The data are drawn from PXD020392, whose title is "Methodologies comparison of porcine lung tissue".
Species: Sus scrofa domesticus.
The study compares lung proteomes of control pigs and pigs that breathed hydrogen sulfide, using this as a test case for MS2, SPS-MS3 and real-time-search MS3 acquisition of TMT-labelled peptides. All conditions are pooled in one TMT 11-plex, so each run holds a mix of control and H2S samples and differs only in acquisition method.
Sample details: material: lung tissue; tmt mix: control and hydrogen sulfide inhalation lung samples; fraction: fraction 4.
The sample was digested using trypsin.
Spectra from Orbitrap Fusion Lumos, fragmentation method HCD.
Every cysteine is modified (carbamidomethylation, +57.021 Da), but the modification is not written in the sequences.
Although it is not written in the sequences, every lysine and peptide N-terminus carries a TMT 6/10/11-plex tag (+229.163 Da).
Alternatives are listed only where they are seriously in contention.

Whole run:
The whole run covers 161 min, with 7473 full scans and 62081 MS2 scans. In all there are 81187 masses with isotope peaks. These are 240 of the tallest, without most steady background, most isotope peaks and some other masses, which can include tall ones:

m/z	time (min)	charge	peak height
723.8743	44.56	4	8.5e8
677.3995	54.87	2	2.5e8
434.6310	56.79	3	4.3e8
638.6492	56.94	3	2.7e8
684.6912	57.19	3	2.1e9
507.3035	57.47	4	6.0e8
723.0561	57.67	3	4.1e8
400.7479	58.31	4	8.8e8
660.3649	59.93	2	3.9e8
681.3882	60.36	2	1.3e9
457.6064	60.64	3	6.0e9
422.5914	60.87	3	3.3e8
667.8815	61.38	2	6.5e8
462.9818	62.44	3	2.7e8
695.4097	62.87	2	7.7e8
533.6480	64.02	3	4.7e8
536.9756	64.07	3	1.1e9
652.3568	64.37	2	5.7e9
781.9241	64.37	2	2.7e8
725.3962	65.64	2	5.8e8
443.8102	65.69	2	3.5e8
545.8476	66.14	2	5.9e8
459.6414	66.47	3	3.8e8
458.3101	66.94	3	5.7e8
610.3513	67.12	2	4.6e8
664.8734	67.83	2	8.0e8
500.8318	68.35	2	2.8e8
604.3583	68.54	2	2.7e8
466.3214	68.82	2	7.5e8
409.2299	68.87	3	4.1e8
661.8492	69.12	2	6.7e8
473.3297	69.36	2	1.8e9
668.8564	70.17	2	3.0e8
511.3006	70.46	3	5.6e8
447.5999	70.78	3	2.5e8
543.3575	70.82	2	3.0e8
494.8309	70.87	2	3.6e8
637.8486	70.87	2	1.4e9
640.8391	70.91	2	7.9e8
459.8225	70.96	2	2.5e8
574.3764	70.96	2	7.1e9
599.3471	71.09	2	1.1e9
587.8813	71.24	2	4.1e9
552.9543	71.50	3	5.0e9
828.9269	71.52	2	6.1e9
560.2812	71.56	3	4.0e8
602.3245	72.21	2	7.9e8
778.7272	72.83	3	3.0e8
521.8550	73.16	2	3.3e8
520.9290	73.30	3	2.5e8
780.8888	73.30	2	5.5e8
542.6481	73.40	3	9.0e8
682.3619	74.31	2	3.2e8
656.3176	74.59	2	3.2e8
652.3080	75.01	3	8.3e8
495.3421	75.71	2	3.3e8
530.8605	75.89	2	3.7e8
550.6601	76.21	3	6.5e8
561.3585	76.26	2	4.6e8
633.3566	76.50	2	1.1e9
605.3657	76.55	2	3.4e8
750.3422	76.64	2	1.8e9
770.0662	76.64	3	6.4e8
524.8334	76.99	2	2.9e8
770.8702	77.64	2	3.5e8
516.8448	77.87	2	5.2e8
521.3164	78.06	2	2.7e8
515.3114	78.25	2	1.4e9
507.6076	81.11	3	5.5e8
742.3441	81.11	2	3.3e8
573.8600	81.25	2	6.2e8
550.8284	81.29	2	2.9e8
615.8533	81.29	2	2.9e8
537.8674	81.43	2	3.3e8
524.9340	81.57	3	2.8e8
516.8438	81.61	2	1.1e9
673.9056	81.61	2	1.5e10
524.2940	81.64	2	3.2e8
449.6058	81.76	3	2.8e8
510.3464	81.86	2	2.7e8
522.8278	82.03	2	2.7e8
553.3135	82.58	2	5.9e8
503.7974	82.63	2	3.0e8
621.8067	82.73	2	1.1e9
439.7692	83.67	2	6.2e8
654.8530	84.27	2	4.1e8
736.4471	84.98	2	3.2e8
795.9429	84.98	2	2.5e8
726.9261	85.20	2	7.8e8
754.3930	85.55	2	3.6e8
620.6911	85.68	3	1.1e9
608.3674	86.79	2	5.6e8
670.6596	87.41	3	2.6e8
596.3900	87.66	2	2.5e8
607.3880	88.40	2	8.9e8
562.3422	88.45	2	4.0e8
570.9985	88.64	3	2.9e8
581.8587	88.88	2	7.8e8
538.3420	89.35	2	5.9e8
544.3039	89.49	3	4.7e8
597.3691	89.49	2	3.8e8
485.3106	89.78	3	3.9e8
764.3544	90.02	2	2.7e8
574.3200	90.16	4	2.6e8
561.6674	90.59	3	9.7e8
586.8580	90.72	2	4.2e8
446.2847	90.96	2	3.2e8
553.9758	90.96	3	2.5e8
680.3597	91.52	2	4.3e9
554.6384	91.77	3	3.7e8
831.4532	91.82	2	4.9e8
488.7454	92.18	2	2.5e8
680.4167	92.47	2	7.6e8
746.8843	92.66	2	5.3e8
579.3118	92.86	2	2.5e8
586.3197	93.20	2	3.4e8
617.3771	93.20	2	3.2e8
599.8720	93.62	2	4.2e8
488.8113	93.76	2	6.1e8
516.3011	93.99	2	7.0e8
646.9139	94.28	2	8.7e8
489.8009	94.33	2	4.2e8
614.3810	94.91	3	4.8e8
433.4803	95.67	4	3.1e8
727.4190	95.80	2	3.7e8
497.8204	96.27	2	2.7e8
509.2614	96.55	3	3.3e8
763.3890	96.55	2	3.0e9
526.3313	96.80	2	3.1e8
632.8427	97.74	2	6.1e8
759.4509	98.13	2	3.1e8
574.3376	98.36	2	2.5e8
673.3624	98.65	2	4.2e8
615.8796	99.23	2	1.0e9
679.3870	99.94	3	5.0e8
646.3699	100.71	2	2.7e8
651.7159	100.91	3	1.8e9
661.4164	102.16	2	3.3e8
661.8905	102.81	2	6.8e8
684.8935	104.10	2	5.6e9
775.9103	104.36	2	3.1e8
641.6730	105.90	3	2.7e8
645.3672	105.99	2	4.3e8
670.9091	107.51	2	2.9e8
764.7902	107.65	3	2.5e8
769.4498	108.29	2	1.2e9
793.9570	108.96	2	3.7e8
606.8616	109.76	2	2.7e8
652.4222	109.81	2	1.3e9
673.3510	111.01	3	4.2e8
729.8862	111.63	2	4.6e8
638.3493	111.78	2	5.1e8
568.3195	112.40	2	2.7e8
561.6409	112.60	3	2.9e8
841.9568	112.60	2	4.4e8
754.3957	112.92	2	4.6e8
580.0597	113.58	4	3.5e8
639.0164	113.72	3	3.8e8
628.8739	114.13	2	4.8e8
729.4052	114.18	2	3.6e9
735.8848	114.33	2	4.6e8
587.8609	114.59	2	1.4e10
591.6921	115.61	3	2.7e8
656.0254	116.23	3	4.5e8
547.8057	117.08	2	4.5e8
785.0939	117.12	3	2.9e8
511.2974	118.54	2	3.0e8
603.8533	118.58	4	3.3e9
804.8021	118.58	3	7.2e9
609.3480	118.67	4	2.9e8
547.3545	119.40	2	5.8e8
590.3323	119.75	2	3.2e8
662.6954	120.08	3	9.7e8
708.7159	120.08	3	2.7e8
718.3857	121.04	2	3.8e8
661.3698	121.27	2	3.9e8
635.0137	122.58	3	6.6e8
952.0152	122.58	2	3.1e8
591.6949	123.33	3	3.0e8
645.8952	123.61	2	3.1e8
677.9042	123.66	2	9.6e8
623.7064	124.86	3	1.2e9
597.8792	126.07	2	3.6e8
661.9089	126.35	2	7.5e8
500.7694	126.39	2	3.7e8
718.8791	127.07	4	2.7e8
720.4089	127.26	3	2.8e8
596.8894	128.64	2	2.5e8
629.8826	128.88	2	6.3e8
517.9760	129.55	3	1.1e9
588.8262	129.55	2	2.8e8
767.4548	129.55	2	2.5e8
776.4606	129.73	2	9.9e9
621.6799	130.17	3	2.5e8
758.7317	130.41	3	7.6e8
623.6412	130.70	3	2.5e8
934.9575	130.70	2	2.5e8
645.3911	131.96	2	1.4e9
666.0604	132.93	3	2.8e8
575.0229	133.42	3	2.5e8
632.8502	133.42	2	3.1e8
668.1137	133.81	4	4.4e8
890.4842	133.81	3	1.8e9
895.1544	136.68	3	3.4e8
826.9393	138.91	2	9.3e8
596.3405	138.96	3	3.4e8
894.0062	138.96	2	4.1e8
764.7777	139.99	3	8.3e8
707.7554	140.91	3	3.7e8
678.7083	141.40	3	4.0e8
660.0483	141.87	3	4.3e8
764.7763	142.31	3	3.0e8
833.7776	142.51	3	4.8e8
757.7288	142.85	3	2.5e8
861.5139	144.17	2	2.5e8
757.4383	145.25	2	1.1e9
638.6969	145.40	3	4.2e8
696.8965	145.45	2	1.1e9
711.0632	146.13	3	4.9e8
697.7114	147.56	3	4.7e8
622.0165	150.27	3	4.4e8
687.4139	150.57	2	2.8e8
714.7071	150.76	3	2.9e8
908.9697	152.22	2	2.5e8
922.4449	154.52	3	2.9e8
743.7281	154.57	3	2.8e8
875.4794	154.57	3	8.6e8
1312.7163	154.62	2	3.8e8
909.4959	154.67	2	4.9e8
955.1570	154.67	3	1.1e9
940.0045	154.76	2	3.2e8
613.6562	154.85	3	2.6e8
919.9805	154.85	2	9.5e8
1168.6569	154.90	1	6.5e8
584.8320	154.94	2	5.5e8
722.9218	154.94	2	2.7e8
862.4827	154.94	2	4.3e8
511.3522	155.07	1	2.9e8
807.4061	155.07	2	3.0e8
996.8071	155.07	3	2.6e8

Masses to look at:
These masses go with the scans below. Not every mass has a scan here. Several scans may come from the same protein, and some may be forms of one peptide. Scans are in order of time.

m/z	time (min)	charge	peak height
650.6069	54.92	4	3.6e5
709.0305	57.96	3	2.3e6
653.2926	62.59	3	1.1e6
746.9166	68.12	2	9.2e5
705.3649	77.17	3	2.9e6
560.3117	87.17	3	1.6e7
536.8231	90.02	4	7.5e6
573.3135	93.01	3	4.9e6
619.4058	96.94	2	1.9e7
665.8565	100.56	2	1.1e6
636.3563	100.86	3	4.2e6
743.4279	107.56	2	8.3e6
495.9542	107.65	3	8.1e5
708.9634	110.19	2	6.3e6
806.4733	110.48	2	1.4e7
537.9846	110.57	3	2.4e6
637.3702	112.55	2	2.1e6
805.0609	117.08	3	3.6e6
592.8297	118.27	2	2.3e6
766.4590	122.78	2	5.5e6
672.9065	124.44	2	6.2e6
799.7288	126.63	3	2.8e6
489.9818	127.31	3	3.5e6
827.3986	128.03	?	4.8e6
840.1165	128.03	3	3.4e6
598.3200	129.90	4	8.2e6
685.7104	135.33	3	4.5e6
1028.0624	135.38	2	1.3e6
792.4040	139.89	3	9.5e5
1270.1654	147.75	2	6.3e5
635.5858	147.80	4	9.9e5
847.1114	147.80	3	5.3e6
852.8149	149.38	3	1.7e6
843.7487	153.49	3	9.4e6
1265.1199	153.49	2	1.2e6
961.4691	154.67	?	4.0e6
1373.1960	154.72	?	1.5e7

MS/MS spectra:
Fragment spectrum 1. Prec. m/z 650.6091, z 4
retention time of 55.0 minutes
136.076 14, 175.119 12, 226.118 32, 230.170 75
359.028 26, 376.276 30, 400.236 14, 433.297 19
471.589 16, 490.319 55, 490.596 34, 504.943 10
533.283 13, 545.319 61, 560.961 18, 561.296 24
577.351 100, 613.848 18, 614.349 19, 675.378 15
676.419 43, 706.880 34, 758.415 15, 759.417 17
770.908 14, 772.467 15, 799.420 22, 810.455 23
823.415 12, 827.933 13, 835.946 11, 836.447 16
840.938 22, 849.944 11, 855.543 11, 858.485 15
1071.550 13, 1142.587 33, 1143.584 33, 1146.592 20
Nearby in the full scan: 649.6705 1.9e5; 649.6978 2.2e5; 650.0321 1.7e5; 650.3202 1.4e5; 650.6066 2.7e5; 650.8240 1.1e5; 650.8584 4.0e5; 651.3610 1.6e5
Ion assignments: 226.118 [int. PQ], 230.170 [tag ion], 376.276 [y1], 433.297 [y2], 471.589 [b9+++], 490.319 [y3], 490.596 [b10+++], 533.283 [b12+++], 545.319 [b6++], 577.351 [y4], 613.848 [b7++], 614.349 [b7++ M+1], 676.419 [y5], 706.880 [b9++], 770.908 [b11++], 799.420 [b12++], 840.938 [b13-H2O++], 849.944 [b13++]
Match: TTANKN[+0.9840]HADGAGTPQVSGGK (about even, 60%) or TTAN[+0.9840]KNHADGAGTPQVSGGK (less likely, 35%)
Positional isomers that this scan does not fully resolve.

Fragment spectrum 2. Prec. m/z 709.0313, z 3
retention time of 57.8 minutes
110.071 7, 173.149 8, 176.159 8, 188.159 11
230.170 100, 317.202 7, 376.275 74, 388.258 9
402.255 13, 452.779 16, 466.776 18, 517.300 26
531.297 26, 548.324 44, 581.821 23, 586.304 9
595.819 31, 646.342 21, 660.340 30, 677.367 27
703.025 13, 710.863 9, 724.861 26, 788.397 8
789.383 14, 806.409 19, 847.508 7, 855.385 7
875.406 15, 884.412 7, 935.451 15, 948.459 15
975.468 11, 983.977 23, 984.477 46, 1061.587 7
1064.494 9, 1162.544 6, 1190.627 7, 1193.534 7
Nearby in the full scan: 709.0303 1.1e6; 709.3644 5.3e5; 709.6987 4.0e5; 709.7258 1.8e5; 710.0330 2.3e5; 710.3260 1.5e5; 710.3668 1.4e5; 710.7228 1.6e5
Ion assignments: 230.170 [tag ion], 317.202 [b1], 376.275 [y1], 402.255 [b3++], 466.776 [b4++], 531.297 [b5++], 548.324 [y3], 595.819 [b6++], 660.340 [b7++], 677.367 [y4], 703.025 [parent-H2O+++], 724.861 [b8++], 788.397 [y5-H2O], 789.383 [b9++], 806.409 [y5], 875.406 [b11++], 935.451 [y6], 1061.587 [b5], 1064.494 [y7], 1190.627 [b6], 1193.534 [y8]
Match: SKEEEEEEEGDK (almost certain, 99%)

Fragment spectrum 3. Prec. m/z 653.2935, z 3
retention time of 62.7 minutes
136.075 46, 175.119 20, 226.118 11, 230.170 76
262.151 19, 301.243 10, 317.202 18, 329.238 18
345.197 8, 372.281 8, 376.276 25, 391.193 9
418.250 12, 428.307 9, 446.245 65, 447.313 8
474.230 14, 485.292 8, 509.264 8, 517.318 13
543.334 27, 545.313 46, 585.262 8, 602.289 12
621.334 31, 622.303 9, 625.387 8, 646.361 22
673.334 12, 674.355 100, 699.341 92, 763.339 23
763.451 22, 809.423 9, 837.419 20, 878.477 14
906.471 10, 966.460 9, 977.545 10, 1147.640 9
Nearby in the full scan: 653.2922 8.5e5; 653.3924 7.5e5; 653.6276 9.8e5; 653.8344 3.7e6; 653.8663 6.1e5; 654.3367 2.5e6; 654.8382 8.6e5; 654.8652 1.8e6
Ion assignments: 136.075 [imm(Y)], 175.119 [y1], 226.118 [int. PQ], 230.170 [tag ion], 262.151 [y2], 317.202 [b1], 391.193 [y3], 418.250 [a2], 446.245 [b2], 474.230 [y4-CH4SO], 517.318 [a3], 545.313 [b3], 602.289 [y5-CH4SO], 646.361 [a4], 674.355 [b4], 699.341 [y6-CH4SO], 763.339 [y6], 809.423 [a5], 837.419 [b5], 966.460 [b6]
Match: SEVEYENDPQM[+15.9949]ESR (almost certain, 99%)

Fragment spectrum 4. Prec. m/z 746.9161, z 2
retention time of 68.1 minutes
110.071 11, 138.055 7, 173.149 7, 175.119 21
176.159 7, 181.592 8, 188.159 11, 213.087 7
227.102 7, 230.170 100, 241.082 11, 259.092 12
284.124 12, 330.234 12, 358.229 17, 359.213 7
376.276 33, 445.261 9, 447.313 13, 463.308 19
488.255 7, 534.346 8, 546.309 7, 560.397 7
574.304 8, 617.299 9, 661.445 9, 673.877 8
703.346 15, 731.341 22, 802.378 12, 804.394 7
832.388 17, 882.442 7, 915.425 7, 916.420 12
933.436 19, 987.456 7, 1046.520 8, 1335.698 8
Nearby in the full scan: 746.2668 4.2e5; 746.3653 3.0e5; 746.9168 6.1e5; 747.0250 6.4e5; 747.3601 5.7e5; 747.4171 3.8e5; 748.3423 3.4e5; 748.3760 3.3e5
Ion assignments: 230.170 [tag ion], 330.234 [a1], 358.229 [b1], 376.276 [y1], 445.261 [b2], 447.313 [y2], 546.309 [a3], 560.397 [y3], 574.304 [b3], 661.445 [y4], 703.346 [b4], 804.394 [a5], 832.388 [b5], 915.425 [b6-H2O], 933.436 [b6], 1046.520 [b7]
Match: QSEEETLAK (almost certain, 99%)

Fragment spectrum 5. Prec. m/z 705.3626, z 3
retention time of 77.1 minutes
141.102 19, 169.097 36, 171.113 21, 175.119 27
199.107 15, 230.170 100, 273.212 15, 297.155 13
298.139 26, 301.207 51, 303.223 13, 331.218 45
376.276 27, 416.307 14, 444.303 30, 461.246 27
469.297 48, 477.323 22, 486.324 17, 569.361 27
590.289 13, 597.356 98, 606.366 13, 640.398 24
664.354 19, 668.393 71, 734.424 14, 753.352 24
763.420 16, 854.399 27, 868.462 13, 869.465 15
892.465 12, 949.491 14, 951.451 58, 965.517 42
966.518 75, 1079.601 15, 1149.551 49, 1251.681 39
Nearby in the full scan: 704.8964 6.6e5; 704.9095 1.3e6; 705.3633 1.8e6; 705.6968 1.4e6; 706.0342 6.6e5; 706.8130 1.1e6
Ion assignments: 141.102 [int. PA-CO], 169.097 [int. PA], 171.113 [int. PT-CO], 175.119 [y1], 199.107 [int. PT], 230.170 [tag ion], 273.212 [a1], 297.155 [int. PAQ], 298.139 [int. PAE], 301.207 [b1], 461.246 [y4], 469.297 [b3], 569.361 [a4], 590.289 [y5], 597.356 [b4], 640.398 [a5], 668.393 [b5], 753.352 [y6], 854.399 [y7], 951.451 [y8], 965.517 [b8], 1149.551 [y10]
Match: APAQAPAEPTPTYETGQR (almost certain, 99%)

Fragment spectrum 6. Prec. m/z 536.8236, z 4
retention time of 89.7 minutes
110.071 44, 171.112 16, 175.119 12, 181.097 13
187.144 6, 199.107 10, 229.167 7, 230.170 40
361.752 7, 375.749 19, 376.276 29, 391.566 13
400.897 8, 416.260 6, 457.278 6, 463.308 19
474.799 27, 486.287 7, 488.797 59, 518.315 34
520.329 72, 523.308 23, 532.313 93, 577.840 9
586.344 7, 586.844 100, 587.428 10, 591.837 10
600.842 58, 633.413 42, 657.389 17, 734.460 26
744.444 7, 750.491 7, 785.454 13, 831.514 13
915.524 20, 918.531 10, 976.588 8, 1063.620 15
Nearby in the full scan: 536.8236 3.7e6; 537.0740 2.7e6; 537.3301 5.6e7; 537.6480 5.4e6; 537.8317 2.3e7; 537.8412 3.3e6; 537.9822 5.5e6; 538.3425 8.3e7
Ion assignments: 110.071 [imm(H)], 171.112 [int. LG], 181.097 [int. PT-H2O], 199.107 [int. PT], 230.170 [tag ion], 375.749 [b2++], 376.276 [y1], 400.897 [b6+++], 416.260 [y6++], 463.308 [y2], 488.797 [b4++], 520.329 [y3], 523.308 [b5-H2O++], 532.313 [b5++], 587.428 [b1], 591.837 [b6-H2O++], 600.842 [b6++], 633.413 [y4], 657.389 [b7++], 734.460 [y5], 750.491 [b2], 831.514 [y6], 976.588 [b4], 1063.620 [b5]
Match: KYPESHLPTLGSK (almost certain, 99%)

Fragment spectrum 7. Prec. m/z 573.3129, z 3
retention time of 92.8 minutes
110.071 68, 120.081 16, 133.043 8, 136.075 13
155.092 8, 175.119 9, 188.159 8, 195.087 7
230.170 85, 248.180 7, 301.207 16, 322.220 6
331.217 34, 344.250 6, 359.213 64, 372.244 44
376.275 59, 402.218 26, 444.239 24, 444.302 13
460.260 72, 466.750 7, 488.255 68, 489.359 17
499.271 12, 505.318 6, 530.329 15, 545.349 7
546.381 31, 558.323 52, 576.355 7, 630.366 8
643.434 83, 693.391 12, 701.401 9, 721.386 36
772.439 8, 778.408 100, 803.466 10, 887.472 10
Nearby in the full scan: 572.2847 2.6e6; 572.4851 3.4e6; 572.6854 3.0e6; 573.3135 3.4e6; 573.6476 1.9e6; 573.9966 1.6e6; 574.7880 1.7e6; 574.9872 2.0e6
Ion assignments: no ion series assigned
Match: unidentified

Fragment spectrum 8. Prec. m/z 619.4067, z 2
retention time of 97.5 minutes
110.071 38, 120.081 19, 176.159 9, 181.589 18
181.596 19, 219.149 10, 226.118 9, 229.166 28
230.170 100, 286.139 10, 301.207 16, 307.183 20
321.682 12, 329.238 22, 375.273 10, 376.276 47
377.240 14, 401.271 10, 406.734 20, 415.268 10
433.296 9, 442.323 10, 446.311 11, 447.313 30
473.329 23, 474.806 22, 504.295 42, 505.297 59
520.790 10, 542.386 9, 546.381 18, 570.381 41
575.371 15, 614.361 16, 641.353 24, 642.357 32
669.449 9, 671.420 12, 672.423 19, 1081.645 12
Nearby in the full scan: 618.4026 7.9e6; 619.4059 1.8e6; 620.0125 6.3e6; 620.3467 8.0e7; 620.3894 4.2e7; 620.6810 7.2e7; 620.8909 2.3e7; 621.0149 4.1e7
Ion assignments: no ion series assigned
Match: unknown

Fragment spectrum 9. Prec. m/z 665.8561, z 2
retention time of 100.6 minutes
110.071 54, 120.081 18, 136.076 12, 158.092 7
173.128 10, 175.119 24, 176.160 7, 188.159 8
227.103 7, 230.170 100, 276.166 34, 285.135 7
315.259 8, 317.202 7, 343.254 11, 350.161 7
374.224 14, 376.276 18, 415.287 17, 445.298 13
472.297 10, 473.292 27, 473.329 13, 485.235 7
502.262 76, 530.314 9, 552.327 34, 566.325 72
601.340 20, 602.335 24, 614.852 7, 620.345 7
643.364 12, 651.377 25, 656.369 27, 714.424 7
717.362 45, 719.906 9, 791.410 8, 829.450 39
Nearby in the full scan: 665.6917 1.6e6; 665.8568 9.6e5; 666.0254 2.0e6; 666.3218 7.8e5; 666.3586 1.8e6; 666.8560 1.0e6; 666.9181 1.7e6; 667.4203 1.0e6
Ion assignments: 158.092 [y1-NH3], 175.119 [y1], 230.170 [tag ion], 276.166 [y2], 315.259 [a1], 343.254 [b1], 472.297 [b2], 485.235 [y4-NH3], 502.262 [y4], 601.340 [b3], 714.424 [b4], 829.450 [b5]
Match: LEELDPETR (highly likely, 95%)

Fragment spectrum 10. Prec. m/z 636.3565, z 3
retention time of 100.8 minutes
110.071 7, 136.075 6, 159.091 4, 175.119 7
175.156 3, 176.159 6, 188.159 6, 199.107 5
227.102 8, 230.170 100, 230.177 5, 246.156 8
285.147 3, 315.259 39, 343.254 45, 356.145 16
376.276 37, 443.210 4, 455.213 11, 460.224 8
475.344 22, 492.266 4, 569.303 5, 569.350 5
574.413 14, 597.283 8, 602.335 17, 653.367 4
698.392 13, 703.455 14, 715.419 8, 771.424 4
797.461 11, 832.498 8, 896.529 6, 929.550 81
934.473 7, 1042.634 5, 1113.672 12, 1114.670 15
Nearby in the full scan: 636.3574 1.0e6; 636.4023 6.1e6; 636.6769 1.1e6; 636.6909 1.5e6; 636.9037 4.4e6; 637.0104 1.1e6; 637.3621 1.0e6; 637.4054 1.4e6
Ion assignments: 175.119 [y1], 230.170 [tag ion], 246.156 [y2], 569.303 [y5], 602.335 [b4], 653.367 [y11++], 715.419 [b5], 934.473 [y8-NH3]
Match: AVSDLLQPERPPEAR (highly likely, 90%)
Probably co-isolated: LPEEVVK [z=2] - 376.276 [y1], 475.344 [y2], 569.350 [b3], 574.413 [y3], 698.392 [b4], 703.455 [y4], 797.461 [b5], 832.498 [y5], 896.529 [b6], 929.550 [y6]

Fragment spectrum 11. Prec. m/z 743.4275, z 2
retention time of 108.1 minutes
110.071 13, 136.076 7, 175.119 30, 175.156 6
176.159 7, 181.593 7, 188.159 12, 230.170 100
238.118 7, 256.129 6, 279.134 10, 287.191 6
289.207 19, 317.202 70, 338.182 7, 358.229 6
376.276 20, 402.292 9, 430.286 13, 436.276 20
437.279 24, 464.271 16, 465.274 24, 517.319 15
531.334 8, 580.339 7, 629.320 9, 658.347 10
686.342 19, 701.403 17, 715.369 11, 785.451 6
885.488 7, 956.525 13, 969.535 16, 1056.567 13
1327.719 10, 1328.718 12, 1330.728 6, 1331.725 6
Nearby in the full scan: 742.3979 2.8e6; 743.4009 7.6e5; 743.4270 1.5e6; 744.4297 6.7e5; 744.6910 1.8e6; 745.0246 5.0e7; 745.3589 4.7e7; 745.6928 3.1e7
Ion assignments: 175.119 [y1], 230.170 [tag ion], 238.118 [int. PSA-H2O], 256.129 [int. PSA], 289.207 [a1], 317.202 [b1], 402.292 [a2], 430.286 [b2], 517.319 [b3], 701.403 [b5], 785.451 [y7], 885.488 [b7], 956.525 [b8], 969.535 [y9], 1056.567 [y10]
Match: SISPSPSAILER (almost certain, 99%)

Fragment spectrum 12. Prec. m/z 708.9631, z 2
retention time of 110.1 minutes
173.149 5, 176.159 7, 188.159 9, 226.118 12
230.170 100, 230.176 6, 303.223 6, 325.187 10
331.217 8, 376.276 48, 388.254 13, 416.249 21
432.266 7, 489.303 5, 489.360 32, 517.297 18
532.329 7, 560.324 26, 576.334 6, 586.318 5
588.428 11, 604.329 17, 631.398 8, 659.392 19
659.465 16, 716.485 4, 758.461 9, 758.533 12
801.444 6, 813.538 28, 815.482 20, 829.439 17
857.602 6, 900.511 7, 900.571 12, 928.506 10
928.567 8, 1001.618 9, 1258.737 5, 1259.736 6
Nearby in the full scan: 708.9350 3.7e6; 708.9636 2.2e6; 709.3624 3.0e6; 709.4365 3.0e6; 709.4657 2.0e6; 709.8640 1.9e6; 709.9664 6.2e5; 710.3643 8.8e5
Ion assignments: 230.170 [tag ion], 303.223 [a1], 331.217 [b1], 376.276 [y1], 432.266 [b2], 489.360 [y2], 532.329 [a3], 560.324 [b3], 631.398 [a4], 659.392 [b4], 659.465 [y4], 758.461 [b5], 758.533 [y5], 815.482 [b6], 857.602 [y6], 900.571 [a7], 928.567 [b7]
Match: TTQVVGILK (almost certain, 99%)

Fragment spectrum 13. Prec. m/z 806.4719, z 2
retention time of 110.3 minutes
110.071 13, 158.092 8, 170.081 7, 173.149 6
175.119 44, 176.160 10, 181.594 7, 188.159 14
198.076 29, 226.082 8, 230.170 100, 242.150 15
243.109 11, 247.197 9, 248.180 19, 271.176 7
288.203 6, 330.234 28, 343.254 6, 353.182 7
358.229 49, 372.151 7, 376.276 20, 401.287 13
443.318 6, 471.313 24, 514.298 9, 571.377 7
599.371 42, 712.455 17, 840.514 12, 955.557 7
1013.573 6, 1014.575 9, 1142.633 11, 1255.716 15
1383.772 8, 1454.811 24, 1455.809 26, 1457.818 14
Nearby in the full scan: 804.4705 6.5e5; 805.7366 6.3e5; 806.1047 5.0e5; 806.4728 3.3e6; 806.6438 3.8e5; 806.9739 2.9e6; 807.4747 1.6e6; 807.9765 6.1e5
Ion assignments: 158.092 [y1-NH3], 175.119 [y1], 230.170 [tag ion], 271.176 [y2-NH3], 288.203 [y2], 330.234 [a1], 358.229 [b1], 372.151 [int. NQE], 401.287 [y3], 443.318 [a2], 471.313 [b2], 571.377 [a3], 599.371 [b3], 712.455 [b4], 840.514 [b5], 1013.573 [y8]
Match: QLQLQNQELLR (almost certain, 99%)

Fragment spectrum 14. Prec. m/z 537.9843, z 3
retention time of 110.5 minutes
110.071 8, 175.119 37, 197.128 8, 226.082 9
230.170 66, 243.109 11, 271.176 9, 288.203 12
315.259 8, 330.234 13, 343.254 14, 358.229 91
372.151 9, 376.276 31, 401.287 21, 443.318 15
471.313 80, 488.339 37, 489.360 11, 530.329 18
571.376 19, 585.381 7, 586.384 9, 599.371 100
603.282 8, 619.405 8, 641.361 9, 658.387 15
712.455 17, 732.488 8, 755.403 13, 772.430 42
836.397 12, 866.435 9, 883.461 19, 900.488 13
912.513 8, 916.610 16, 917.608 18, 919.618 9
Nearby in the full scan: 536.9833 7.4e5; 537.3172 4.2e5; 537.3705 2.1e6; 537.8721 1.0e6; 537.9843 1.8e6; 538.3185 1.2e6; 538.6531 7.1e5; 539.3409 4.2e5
The same neutral mass as scan 13, at another charge and at about the same time. Shared peaks include that scan's b1, b2, b3, b4, y1, y2 and y3.
Ion assignments: 175.119 [y1], 230.170 [tag ion], 243.109 [int. QN], 271.176 [y2-NH3], 288.203 [y2], 330.234 [a1], 358.229 [b1], 372.151 [int. NQE], 401.287 [y3], 443.318 [a2], 471.313 [b2], 530.329 [y4], 571.376 [a3], 599.371 [b3], 641.361 [y5-NH3], 658.387 [y5], 712.455 [b4], 755.403 [y6-NH3], 772.430 [y6], 883.461 [y7-NH3], 900.488 [y7]
Match: QLQLQNQELLR (almost certain, 99%)

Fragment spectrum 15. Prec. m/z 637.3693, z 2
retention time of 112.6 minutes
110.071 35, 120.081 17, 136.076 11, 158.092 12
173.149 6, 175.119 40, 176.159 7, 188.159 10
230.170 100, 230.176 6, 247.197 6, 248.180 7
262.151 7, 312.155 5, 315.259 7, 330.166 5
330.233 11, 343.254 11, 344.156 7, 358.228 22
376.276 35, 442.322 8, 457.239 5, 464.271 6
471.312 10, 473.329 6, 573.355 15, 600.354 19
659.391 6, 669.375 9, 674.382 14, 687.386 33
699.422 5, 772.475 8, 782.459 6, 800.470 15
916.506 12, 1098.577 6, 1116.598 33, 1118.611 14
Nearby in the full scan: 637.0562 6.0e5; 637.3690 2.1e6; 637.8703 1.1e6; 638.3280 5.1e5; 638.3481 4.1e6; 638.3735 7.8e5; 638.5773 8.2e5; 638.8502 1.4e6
Ion assignments: 158.092 [y1-NH3], 175.119 [y1], 230.170 [tag ion], 312.155 [int. LES-H2O], 330.166 [int. LES], 330.233 [a1], 344.156 [y3-NH3], 358.228 [b1], 457.239 [y4-NH3], 471.312 [b2], 600.354 [b3], 659.391 [a4], 669.375 [b4-H2O], 674.382 [y6], 687.386 [b4], 772.475 [a5], 782.459 [b5-H2O], 800.470 [b5], 916.506 [y8]
Match: QLESILGER (almost certain, 99%)

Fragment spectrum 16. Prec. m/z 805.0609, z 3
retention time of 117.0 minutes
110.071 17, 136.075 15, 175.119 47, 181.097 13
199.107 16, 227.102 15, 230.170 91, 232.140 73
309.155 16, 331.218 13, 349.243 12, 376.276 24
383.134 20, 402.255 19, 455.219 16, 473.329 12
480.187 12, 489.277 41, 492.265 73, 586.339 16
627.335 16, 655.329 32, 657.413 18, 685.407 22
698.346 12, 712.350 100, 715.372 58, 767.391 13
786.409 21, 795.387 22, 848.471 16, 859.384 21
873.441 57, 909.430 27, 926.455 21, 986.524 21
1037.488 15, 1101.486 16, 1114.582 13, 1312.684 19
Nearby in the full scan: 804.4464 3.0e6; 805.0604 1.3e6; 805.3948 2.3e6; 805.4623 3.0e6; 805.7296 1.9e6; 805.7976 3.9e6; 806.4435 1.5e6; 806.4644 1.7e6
Ion assignments: 136.075 [imm(Y)], 175.119 [y1], 181.097 [int. PT-H2O], 199.107 [int. PT], 227.102 [int. PE], 230.170 [tag ion], 349.243 [a1], 489.277 [y5], 492.265 [b2], 627.335 [a3], 655.329 [b3], 698.346 [y7-NH3], 712.350 [b4], 715.372 [y7], 786.409 [y8], 795.387 [b5-CH4SO], 859.384 [b5], 873.441 [y9], 909.430 [b6-CH4SO], 986.524 [y10], 1037.488 [b7-CH4SO], 1101.486 [b7], 1114.582 [y11], 1312.684 [y13]
Match: FDYGM[+15.9949]NQPTQLSAPEGGSIR (almost certain, 99%)

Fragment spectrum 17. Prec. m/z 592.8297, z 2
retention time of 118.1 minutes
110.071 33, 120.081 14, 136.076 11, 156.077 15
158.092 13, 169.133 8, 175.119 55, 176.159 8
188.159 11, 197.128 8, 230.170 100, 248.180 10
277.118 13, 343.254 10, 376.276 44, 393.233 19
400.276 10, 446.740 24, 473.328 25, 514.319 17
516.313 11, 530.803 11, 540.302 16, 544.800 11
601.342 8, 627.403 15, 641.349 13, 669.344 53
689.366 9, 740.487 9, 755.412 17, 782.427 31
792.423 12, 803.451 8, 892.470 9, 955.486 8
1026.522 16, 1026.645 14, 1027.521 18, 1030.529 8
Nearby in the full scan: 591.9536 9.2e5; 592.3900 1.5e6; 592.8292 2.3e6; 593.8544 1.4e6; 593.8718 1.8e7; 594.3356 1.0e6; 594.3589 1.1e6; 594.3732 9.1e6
Ion assignments: 120.081 [imm(F)], 136.076 [imm(Y)], 158.092 [y1-NH3], 175.119 [y1], 230.170 [tag ion], 393.233 [b1], 516.313 [y4], 540.302 [b2], 641.349 [a3], 669.344 [b3], 782.427 [b4], 792.423 [y6]
Match: YFELVER (more likely than not, 75%) or YFELEVR (less likely, 20%)
Another sequence also explains some of the peaks.

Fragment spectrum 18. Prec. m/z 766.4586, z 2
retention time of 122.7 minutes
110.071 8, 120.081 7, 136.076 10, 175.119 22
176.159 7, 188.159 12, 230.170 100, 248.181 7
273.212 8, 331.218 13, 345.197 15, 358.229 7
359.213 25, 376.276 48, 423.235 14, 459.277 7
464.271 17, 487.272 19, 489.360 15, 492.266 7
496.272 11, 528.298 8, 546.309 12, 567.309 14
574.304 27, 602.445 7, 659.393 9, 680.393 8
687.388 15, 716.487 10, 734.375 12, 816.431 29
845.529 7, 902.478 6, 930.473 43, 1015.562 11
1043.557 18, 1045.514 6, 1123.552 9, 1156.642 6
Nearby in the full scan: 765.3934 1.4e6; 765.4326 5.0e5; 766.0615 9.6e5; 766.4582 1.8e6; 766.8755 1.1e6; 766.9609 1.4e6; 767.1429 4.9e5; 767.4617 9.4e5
Ion assignments: 230.170 [tag ion], 331.218 [a1], 359.213 [b1], 376.276 [y1], 459.277 [a2], 487.272 [b2], 489.360 [y2], 546.309 [a3], 574.304 [b3], 602.445 [y3], 659.393 [a4], 687.388 [b4], 716.487 [y4], 816.431 [b5], 845.529 [y5], 902.478 [a6], 930.473 [b6], 1015.562 [a7], 1043.557 [b7], 1156.642 [b8]
Match: EQSLENLIK (almost certain, 99%)

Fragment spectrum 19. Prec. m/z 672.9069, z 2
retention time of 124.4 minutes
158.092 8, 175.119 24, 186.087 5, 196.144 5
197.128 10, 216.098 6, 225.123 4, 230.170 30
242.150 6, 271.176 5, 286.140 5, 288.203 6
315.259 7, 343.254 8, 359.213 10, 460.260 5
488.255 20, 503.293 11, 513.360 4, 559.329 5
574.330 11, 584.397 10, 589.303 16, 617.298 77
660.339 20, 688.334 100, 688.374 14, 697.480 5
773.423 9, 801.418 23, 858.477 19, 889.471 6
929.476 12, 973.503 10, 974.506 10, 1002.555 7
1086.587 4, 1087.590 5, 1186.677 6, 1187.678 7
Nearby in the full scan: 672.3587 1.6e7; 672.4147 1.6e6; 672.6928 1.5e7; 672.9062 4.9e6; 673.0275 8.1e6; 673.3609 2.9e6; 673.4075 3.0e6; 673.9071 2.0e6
Ion assignments: 158.092 [y1-NH3], 175.119 [y1], 230.170 [tag ion], 315.259 [a1], 343.254 [b1], 513.360 [b3], 584.397 [b4], 697.480 [b5], 889.471 [y9], 1002.555 [y10]
Match: LLGAITTAAER (highly likely, 90%)

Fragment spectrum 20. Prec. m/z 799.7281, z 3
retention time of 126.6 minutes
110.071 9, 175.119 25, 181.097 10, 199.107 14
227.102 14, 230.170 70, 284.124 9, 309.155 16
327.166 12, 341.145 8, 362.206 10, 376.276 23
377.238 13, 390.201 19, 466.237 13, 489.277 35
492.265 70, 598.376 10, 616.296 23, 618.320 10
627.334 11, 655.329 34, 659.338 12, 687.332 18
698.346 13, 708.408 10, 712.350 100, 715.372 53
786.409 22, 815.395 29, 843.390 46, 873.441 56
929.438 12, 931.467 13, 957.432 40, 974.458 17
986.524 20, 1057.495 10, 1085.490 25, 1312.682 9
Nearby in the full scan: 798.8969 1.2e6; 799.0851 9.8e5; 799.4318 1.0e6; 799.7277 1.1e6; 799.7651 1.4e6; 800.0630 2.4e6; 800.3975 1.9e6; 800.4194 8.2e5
Relative to scan 16, this peptide measures about 16.00 Da lighter. Shared peaks include scan 16's b4, y1, y5, y7, y8, y9, y10 and y13. Shifted by that mass: scan 16's b5 to 843.390, b7 to 1085.490.
Ion assignments: 175.119 [y1], 181.097 [int. PT-H2O], 199.107 [int. PT], 227.102 [int. PE], 230.170 [tag ion], 284.124 [int. PEG], 309.155 [int. QPT-H2O], 327.166 [int. QPT], 341.145 [int. PEGG], 377.238 [b1], 489.277 [y5], 492.265 [b2], 618.320 [y6], 627.334 [a3], 655.329 [b3], 698.346 [y7-NH3], 712.350 [b4], 715.372 [y7], 786.409 [y8], 815.395 [a5], 843.390 [b5], 873.441 [y9], 929.438 [a6], 957.432 [b6], 986.524 [y10], 1057.495 [a7], 1085.490 [b7], 1312.682 [y13]
Match: FDYGMNQPTQLSAPEGGSIR (almost certain, 99%)

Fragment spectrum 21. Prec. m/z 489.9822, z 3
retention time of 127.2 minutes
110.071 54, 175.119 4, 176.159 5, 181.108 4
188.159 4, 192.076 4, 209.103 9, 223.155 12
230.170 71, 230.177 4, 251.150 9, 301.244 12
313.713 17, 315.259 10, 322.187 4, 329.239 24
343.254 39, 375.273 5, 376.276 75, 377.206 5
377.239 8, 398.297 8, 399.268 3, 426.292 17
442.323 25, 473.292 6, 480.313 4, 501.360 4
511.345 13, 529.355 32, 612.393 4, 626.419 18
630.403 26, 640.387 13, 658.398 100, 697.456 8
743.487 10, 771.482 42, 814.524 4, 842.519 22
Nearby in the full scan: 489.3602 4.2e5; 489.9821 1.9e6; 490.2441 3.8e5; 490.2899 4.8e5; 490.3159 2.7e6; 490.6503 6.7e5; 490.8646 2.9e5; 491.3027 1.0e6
Ion assignments: 110.071 [imm(H)], 181.108 [int. AH-CO], 209.103 [int. AH], 223.155 [int. HL-CO], 230.170 [tag ion], 251.150 [int. HL], 301.244 [a1], 313.713 [y3++], 322.187 [int. LAH], 329.239 [b1], 376.276 [y1], 442.323 [b2], 501.360 [a3], 511.345 [b3-H2O], 529.355 [b3], 626.419 [y3], 630.403 [a4], 640.387 [b4-H2O], 658.398 [b4], 697.456 [y4], 743.487 [a5], 771.482 [b5], 814.524 [a6], 842.519 [b6]
Match: VLSELAHLK (almost certain, 99%)

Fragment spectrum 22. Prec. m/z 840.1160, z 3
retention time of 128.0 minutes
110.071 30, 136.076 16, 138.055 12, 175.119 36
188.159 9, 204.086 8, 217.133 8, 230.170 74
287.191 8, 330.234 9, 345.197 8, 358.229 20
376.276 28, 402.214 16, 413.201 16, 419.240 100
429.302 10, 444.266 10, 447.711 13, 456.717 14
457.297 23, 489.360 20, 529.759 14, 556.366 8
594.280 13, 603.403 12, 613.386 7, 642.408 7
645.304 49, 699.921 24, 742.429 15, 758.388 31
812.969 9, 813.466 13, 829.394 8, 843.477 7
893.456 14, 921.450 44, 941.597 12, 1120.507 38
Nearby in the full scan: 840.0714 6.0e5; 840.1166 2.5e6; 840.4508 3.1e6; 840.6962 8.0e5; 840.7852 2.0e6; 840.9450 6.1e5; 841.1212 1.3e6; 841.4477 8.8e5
Ion assignments: 175.119 [y1], 230.170 [tag ion], 287.191 [b1], 330.234 [a2], 358.229 [b2], 402.214 [y3-NH3], 419.240 [y3], 429.302 [a3], 447.711 [y7++], 457.297 [b3], 556.366 [b4], 613.386 [b5], 642.408 [b9++], 699.921 [b10++], 742.429 [b6], 812.969 [b12++], 813.466 [b7], 1120.507 [y9]
Match: GAVVGEALKDPEVCTDPFR (almost certain, 99%)

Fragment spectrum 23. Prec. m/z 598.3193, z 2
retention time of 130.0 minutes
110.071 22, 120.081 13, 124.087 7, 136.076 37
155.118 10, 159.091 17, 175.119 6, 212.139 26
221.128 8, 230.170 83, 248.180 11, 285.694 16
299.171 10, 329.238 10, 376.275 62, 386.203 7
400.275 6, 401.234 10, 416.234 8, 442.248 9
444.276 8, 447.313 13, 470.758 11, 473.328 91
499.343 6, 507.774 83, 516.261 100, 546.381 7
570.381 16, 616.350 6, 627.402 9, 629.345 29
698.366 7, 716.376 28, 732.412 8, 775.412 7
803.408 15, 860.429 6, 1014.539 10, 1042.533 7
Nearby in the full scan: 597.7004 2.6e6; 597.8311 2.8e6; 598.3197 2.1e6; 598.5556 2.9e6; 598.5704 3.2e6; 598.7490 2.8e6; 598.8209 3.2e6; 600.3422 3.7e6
Ion assignments: no ion series assigned
Match: not identified

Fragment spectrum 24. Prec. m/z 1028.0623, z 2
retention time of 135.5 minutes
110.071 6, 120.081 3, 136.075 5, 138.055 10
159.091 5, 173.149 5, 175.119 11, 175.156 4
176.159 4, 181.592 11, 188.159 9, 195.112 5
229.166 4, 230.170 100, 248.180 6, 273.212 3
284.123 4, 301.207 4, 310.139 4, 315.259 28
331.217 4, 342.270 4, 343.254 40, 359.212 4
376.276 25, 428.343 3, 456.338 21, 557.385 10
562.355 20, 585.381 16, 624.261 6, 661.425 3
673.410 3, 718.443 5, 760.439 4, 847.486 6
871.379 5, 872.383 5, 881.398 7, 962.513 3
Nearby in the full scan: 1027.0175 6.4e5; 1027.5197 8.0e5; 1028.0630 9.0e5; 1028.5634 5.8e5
Ion assignments: 159.091 [imm(W)], 195.112 [int. PP], 230.170 [tag ion], 284.123 [int. PEG], 315.259 [a1], 343.254 [b1], 376.276 [y1], 428.343 [a2], 456.338 [b2], 557.385 [a3], 562.355 [y2], 585.381 [b3], 624.261 [int. PPEGQD], 661.425 [y3], 718.443 [y4], 847.486 [y5], 962.513 [y6]
Match: ILEPPEGQDEGVWK (almost certain, 99%)

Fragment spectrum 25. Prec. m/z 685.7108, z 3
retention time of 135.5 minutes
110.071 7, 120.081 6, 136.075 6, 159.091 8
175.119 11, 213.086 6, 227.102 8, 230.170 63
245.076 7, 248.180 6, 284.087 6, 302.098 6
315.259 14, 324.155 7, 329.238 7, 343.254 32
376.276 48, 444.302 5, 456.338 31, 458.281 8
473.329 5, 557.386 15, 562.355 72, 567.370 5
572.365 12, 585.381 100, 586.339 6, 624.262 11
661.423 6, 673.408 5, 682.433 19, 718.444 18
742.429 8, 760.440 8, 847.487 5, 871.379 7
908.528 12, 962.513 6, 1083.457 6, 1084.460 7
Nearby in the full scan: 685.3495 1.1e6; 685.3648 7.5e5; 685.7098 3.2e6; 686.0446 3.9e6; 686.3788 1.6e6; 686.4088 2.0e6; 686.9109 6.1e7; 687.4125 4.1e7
The same neutral mass as scan 24, at another charge and at about the same time. Shared peaks include scan 24's b2, b3, y1, y2, y3, y4, y5 and y6.
Ion assignments: 159.091 [imm(W)], 227.102 [int. EP], 230.170 [tag ion], 245.076 [int. DE], 284.087 [int. DEG-H2O], 302.098 [int. DEG], 315.259 [a1], 324.155 [int. EPP], 343.254 [b1], 376.276 [y1], 456.338 [b2], 557.386 [a3], 562.355 [y2], 567.370 [b3-H2O], 585.381 [b3], 624.262 [int. PPEGQD], 661.423 [y3], 682.433 [b4], 718.444 [y4], 847.487 [y5], 908.528 [b6], 962.513 [y6]
Match: ILEPPEGQDEGVWK (almost certain, 99%)

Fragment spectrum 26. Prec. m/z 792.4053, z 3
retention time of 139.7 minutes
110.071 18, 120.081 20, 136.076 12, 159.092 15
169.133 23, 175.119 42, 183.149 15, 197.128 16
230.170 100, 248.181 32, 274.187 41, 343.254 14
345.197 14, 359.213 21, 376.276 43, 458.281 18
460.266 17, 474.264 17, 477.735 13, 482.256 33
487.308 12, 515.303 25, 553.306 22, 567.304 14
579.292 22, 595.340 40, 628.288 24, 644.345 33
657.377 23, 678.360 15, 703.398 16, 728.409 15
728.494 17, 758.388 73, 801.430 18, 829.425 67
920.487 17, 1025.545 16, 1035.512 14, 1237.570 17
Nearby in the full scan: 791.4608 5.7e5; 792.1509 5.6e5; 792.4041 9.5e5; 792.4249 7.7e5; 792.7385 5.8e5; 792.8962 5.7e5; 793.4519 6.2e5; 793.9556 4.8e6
Ion assignments: 169.133 [int. PV-CO], 175.119 [y1], 197.128 [int. PV], 230.170 [tag ion], 274.187 [y2], 359.213 [b1], 458.281 [b2], 487.308 [a3], 515.303 [b3], 579.292 [y5], 644.345 [b4], 678.360 [y6], 758.388 [b5], 801.430 [a6], 829.425 [b6], 920.487 [y8], 1025.545 [b8], 1035.512 [y9], 1237.570 [y11]
Match: EVGENAPVLSDDELVSMSVR (almost certain, 99%)

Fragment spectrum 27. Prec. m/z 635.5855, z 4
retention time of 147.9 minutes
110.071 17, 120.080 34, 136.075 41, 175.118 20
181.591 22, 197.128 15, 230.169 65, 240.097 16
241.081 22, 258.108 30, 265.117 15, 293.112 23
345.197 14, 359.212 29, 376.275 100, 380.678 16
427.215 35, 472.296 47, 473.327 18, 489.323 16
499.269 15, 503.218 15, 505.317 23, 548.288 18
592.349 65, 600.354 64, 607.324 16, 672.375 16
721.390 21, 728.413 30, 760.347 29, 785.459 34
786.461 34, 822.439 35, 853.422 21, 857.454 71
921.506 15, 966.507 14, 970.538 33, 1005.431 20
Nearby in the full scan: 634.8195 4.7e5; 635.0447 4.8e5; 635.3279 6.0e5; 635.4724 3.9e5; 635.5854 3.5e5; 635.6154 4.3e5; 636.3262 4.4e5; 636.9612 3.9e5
Ion assignments: 136.075 [imm(Y)], 230.169 [tag ion], 240.097 [int. QE-H2O], 258.108 [int. QE], 265.117 [int. EY-CO], 293.112 [int. EY], 359.212 [b1], 376.275 [y1], 472.296 [b2], 505.317 [y2], 592.349 [y3], 600.354 [b3], 721.390 [y4], 728.413 [b4], 822.439 [y5], 857.454 [b5], 921.506 [y6], 970.538 [b6]
Match: ELQQELQEYEVVTESEK (almost certain, 99%)

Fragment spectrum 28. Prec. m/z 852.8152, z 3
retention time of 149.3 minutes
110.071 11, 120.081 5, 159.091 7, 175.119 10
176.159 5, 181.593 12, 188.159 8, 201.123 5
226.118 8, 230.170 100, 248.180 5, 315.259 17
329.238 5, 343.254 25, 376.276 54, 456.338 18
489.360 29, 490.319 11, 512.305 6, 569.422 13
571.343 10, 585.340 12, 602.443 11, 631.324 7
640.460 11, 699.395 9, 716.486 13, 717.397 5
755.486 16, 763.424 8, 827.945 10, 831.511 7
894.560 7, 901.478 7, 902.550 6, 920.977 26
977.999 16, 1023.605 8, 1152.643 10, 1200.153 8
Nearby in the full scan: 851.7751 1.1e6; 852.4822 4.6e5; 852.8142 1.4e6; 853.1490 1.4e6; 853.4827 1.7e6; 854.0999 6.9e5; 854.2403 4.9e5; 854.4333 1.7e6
Ion assignments: 230.170 [tag ion], 315.259 [a1], 343.254 [b1], 376.276 [y1], 456.338 [b2], 489.360 [y2], 512.305 [b7-NH3++], 569.422 [b3], 585.340 [b8++], 602.443 [y3], 640.460 [b4], 699.395 [b10++], 716.486 [y4], 755.486 [b5], 763.424 [b11++], 827.945 [b12++], 831.511 [y5], 894.560 [b6-NH3], 901.478 [y13++], 902.550 [y6], 920.977 [b14++], 977.999 [b15++], 1023.605 [b7-NH3], 1152.643 [b8-NH3]
Match: LILADREEVEQEADNILK (almost certain, 99%)

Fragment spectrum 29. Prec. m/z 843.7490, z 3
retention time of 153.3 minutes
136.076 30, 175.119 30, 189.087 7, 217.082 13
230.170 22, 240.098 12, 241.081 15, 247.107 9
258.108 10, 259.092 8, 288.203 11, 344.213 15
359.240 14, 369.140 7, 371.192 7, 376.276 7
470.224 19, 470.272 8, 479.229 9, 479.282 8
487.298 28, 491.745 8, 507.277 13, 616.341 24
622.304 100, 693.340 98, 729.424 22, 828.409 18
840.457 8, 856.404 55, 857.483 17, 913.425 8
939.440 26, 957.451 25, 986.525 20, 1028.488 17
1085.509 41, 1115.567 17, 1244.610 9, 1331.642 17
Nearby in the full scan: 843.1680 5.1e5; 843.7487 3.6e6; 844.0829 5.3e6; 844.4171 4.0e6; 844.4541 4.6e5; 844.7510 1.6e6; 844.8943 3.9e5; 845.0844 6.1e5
Ion assignments: 136.076 [imm(Y)], 175.119 [y1], 189.087 [int. SE-CO], 217.082 [int. SE], 230.170 [tag ion], 240.098 [int. EQ-H2O], 241.081 [int. EE-H2O], 258.108 [int. EQ], 259.092 [int. EE], 288.203 [y2], 344.213 [b1], 359.240 [y3], 371.192 [int. EQL], 470.272 [y4-NH3], 479.282 [a2], 487.298 [y4], 507.277 [b2], 616.341 [y5], 622.304 [b3], 693.340 [b4], 729.424 [y6], 828.409 [y15-H2O++], 840.457 [y7-NH3], 856.404 [b5], 857.483 [y7], 939.440 [b6-H2O], 957.451 [b6], 986.525 [y8], 1028.488 [b7], 1085.509 [b8], 1115.567 [y9], 1244.610 [y10], 1331.642 [y11]
Match: NYDAYTAGLSEEEQLEQALR (almost certain, 99%)

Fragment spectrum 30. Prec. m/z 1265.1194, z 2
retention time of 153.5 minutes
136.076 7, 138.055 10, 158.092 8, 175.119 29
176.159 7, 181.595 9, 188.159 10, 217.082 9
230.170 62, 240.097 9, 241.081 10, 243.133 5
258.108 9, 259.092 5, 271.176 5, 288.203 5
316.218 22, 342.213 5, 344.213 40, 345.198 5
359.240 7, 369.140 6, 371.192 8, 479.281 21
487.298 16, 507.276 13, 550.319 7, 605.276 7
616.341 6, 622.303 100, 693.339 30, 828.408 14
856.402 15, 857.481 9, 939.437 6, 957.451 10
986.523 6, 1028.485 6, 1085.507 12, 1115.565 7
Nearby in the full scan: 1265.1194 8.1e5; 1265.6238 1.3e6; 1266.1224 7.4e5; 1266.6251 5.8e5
Same neutral mass as scan 29, in a different charge state and at about the same time. Shared peaks include that scan's y1, y2, y3, y4, y5, y7, y8 and y9.
Ion assignments: 136.076 [imm(Y)], 158.092 [y1-NH3], 175.119 [y1], 217.082 [int. SE], 230.170 [tag ion], 240.097 [int. EQ-H2O], 241.081 [int. EE-H2O], 243.133 [int. LE], 258.108 [int. EQ], 259.092 [int. EE], 271.176 [y2-NH3], 288.203 [y2], 316.218 [a1], 342.213 [y3-NH3], 344.213 [b1], 359.240 [y3], 371.192 [int. EQL], 479.281 [a2], 487.298 [y4], 507.276 [b2], 605.276 [b3-NH3], 616.341 [y5], 622.303 [b3], 693.339 [b4], 828.408 [y15-H2O++], 856.402 [b5], 857.481 [y7], 939.437 [b6-H2O], 957.451 [b6], 986.523 [y8], 1028.485 [b7], 1085.507 [b8], 1115.565 [y9]
Match: NYDAYTAGLSEEEQLEQALR (almost certain, 99%)

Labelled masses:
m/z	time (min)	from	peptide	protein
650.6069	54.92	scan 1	TTANKN[+0.9840]HADGAGTPQVSGGK (site uncertain)	KIAA1217 (A0A8D1K6K5)
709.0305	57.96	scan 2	SKEEEEEEEGDK	KIAA1217 (A0A8D1K6K5)
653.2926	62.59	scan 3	SEVEYENDPQM[+15.9949]ESR	KIAA1217 (A0A8D1K6K5)
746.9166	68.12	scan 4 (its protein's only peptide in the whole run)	QSEEETLAK	HIRA interacting protein 3 (A0A8D1Y292) (rests on one peptide)
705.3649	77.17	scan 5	APAQAPAEPTPTYETGQR	TSC2
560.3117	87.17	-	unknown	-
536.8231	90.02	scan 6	KYPESHLPTLGSK	KIAA1217 (A0A8D1K6K5)
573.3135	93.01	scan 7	unknown	-
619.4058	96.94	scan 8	unknown	-
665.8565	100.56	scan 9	LEELDPETR	Large ribosomal subunit protein mL54 (A0A8D0KGY6)
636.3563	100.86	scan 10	AVSDLLQPERPPEAR	TSC2
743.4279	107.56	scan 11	SISPSPSAILER	KIAA1217 (A0A8D1K6K5)
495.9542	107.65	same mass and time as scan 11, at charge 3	SISPSPSAILER	KIAA1217 (A0A8D1K6K5)
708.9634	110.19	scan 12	TTQVVGILK	CAPZA2
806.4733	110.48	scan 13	QLQLQNQELLR	KIAA1217 (A0A8D1K6K5)
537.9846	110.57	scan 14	QLQLQNQELLR	KIAA1217 (A0A8D1K6K5)
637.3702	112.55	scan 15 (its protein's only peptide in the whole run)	QLESILGER	IF rod domain-containing protein (A0A4X1W691) (rests on one peptide)
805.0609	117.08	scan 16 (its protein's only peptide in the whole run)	FDYGM[+15.9949]NQPTQLSAPEGGSIR	Ig-like domain-containing protein (A0A8D1V5U6) (rests on one peptide)
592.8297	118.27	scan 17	YFELVER (uncertain)	TSC2, if the peptide is right
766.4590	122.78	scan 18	EQSLENLIK	diphthine methyl ester synthase (A0A8D0VDR2)
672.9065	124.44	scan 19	LLGAITTAAER	DIAPH2
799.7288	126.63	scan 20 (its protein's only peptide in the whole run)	FDYGMNQPTQLSAPEGGSIR	Ig-like domain-containing protein (A0A8D1V5U6) (rests on one peptide)
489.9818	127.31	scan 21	VLSELAHLK	DIAPH2
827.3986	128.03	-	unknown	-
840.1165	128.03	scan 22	GAVVGEALKDPEVCTDPFR	Large ribosomal subunit protein mL54 (A0A8D0KGY6)
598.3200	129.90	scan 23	unknown	-
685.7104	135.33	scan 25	ILEPPEGQDEGVWK	MOB4
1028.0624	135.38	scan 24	ILEPPEGQDEGVWK	MOB4
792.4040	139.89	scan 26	EVGENAPVLSDDELVSMSVR	MAFK
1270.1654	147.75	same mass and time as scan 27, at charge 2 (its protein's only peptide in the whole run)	ELQQELQEYEVVTESEK	SYAP1 (rests on one peptide)
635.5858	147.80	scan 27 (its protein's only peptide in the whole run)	ELQQELQEYEVVTESEK	SYAP1 (rests on one peptide)
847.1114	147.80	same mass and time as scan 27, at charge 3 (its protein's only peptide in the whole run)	ELQQELQEYEVVTESEK	SYAP1 (rests on one peptide)
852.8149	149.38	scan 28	LILADREEVEQEADNILK	diphthine methyl ester synthase (A0A8D0VDR2)
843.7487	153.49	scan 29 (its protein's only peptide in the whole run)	NYDAYTAGLSEEEQLEQALR	Rhomboid-related protein 4 (A0A8D0P0T4) (rests on one peptide)
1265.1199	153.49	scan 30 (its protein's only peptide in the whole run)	NYDAYTAGLSEEEQLEQALR	Rhomboid-related protein 4 (A0A8D0P0T4) (rests on one peptide)
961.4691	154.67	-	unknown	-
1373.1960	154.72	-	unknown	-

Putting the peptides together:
- Scans 1, 2, 3, 6, 11, 13 and 14: 6 peptides of KIAA1217 (KIAA1217, A0A8D1K6K5). These scans cover residues 358-369, 456-468, 600-619, 664-674, 1110-1121 and 1179-1192 of its 1931 residues.
- Scans 5 and 10: 2 peptides of Tuberin (TSC2, A0A287BG63). These scans cover residues 106-120 and 1804-1821 of its 1835 residues. Scan 17 may belong here too.
- Scans 9 and 22: 2 peptides of Large ribosomal subunit protein mL54 (A0A8D0KGY6). These scans cover residues 49-67 and 129-137 of its 160 residues.
- Scans 18 and 28: 2 peptides of diphthine methyl ester synthase (A0A8D0VDR2). These scans cover residues 118-135 and 234-242 of its 350 residues.
- Scans 19 and 21: 2 peptides of Protein diaphanous homolog 2 (DIAPH2, A0A4X1W5V4). These scans cover residues 302-312 and 764-772 of its 1100 residues.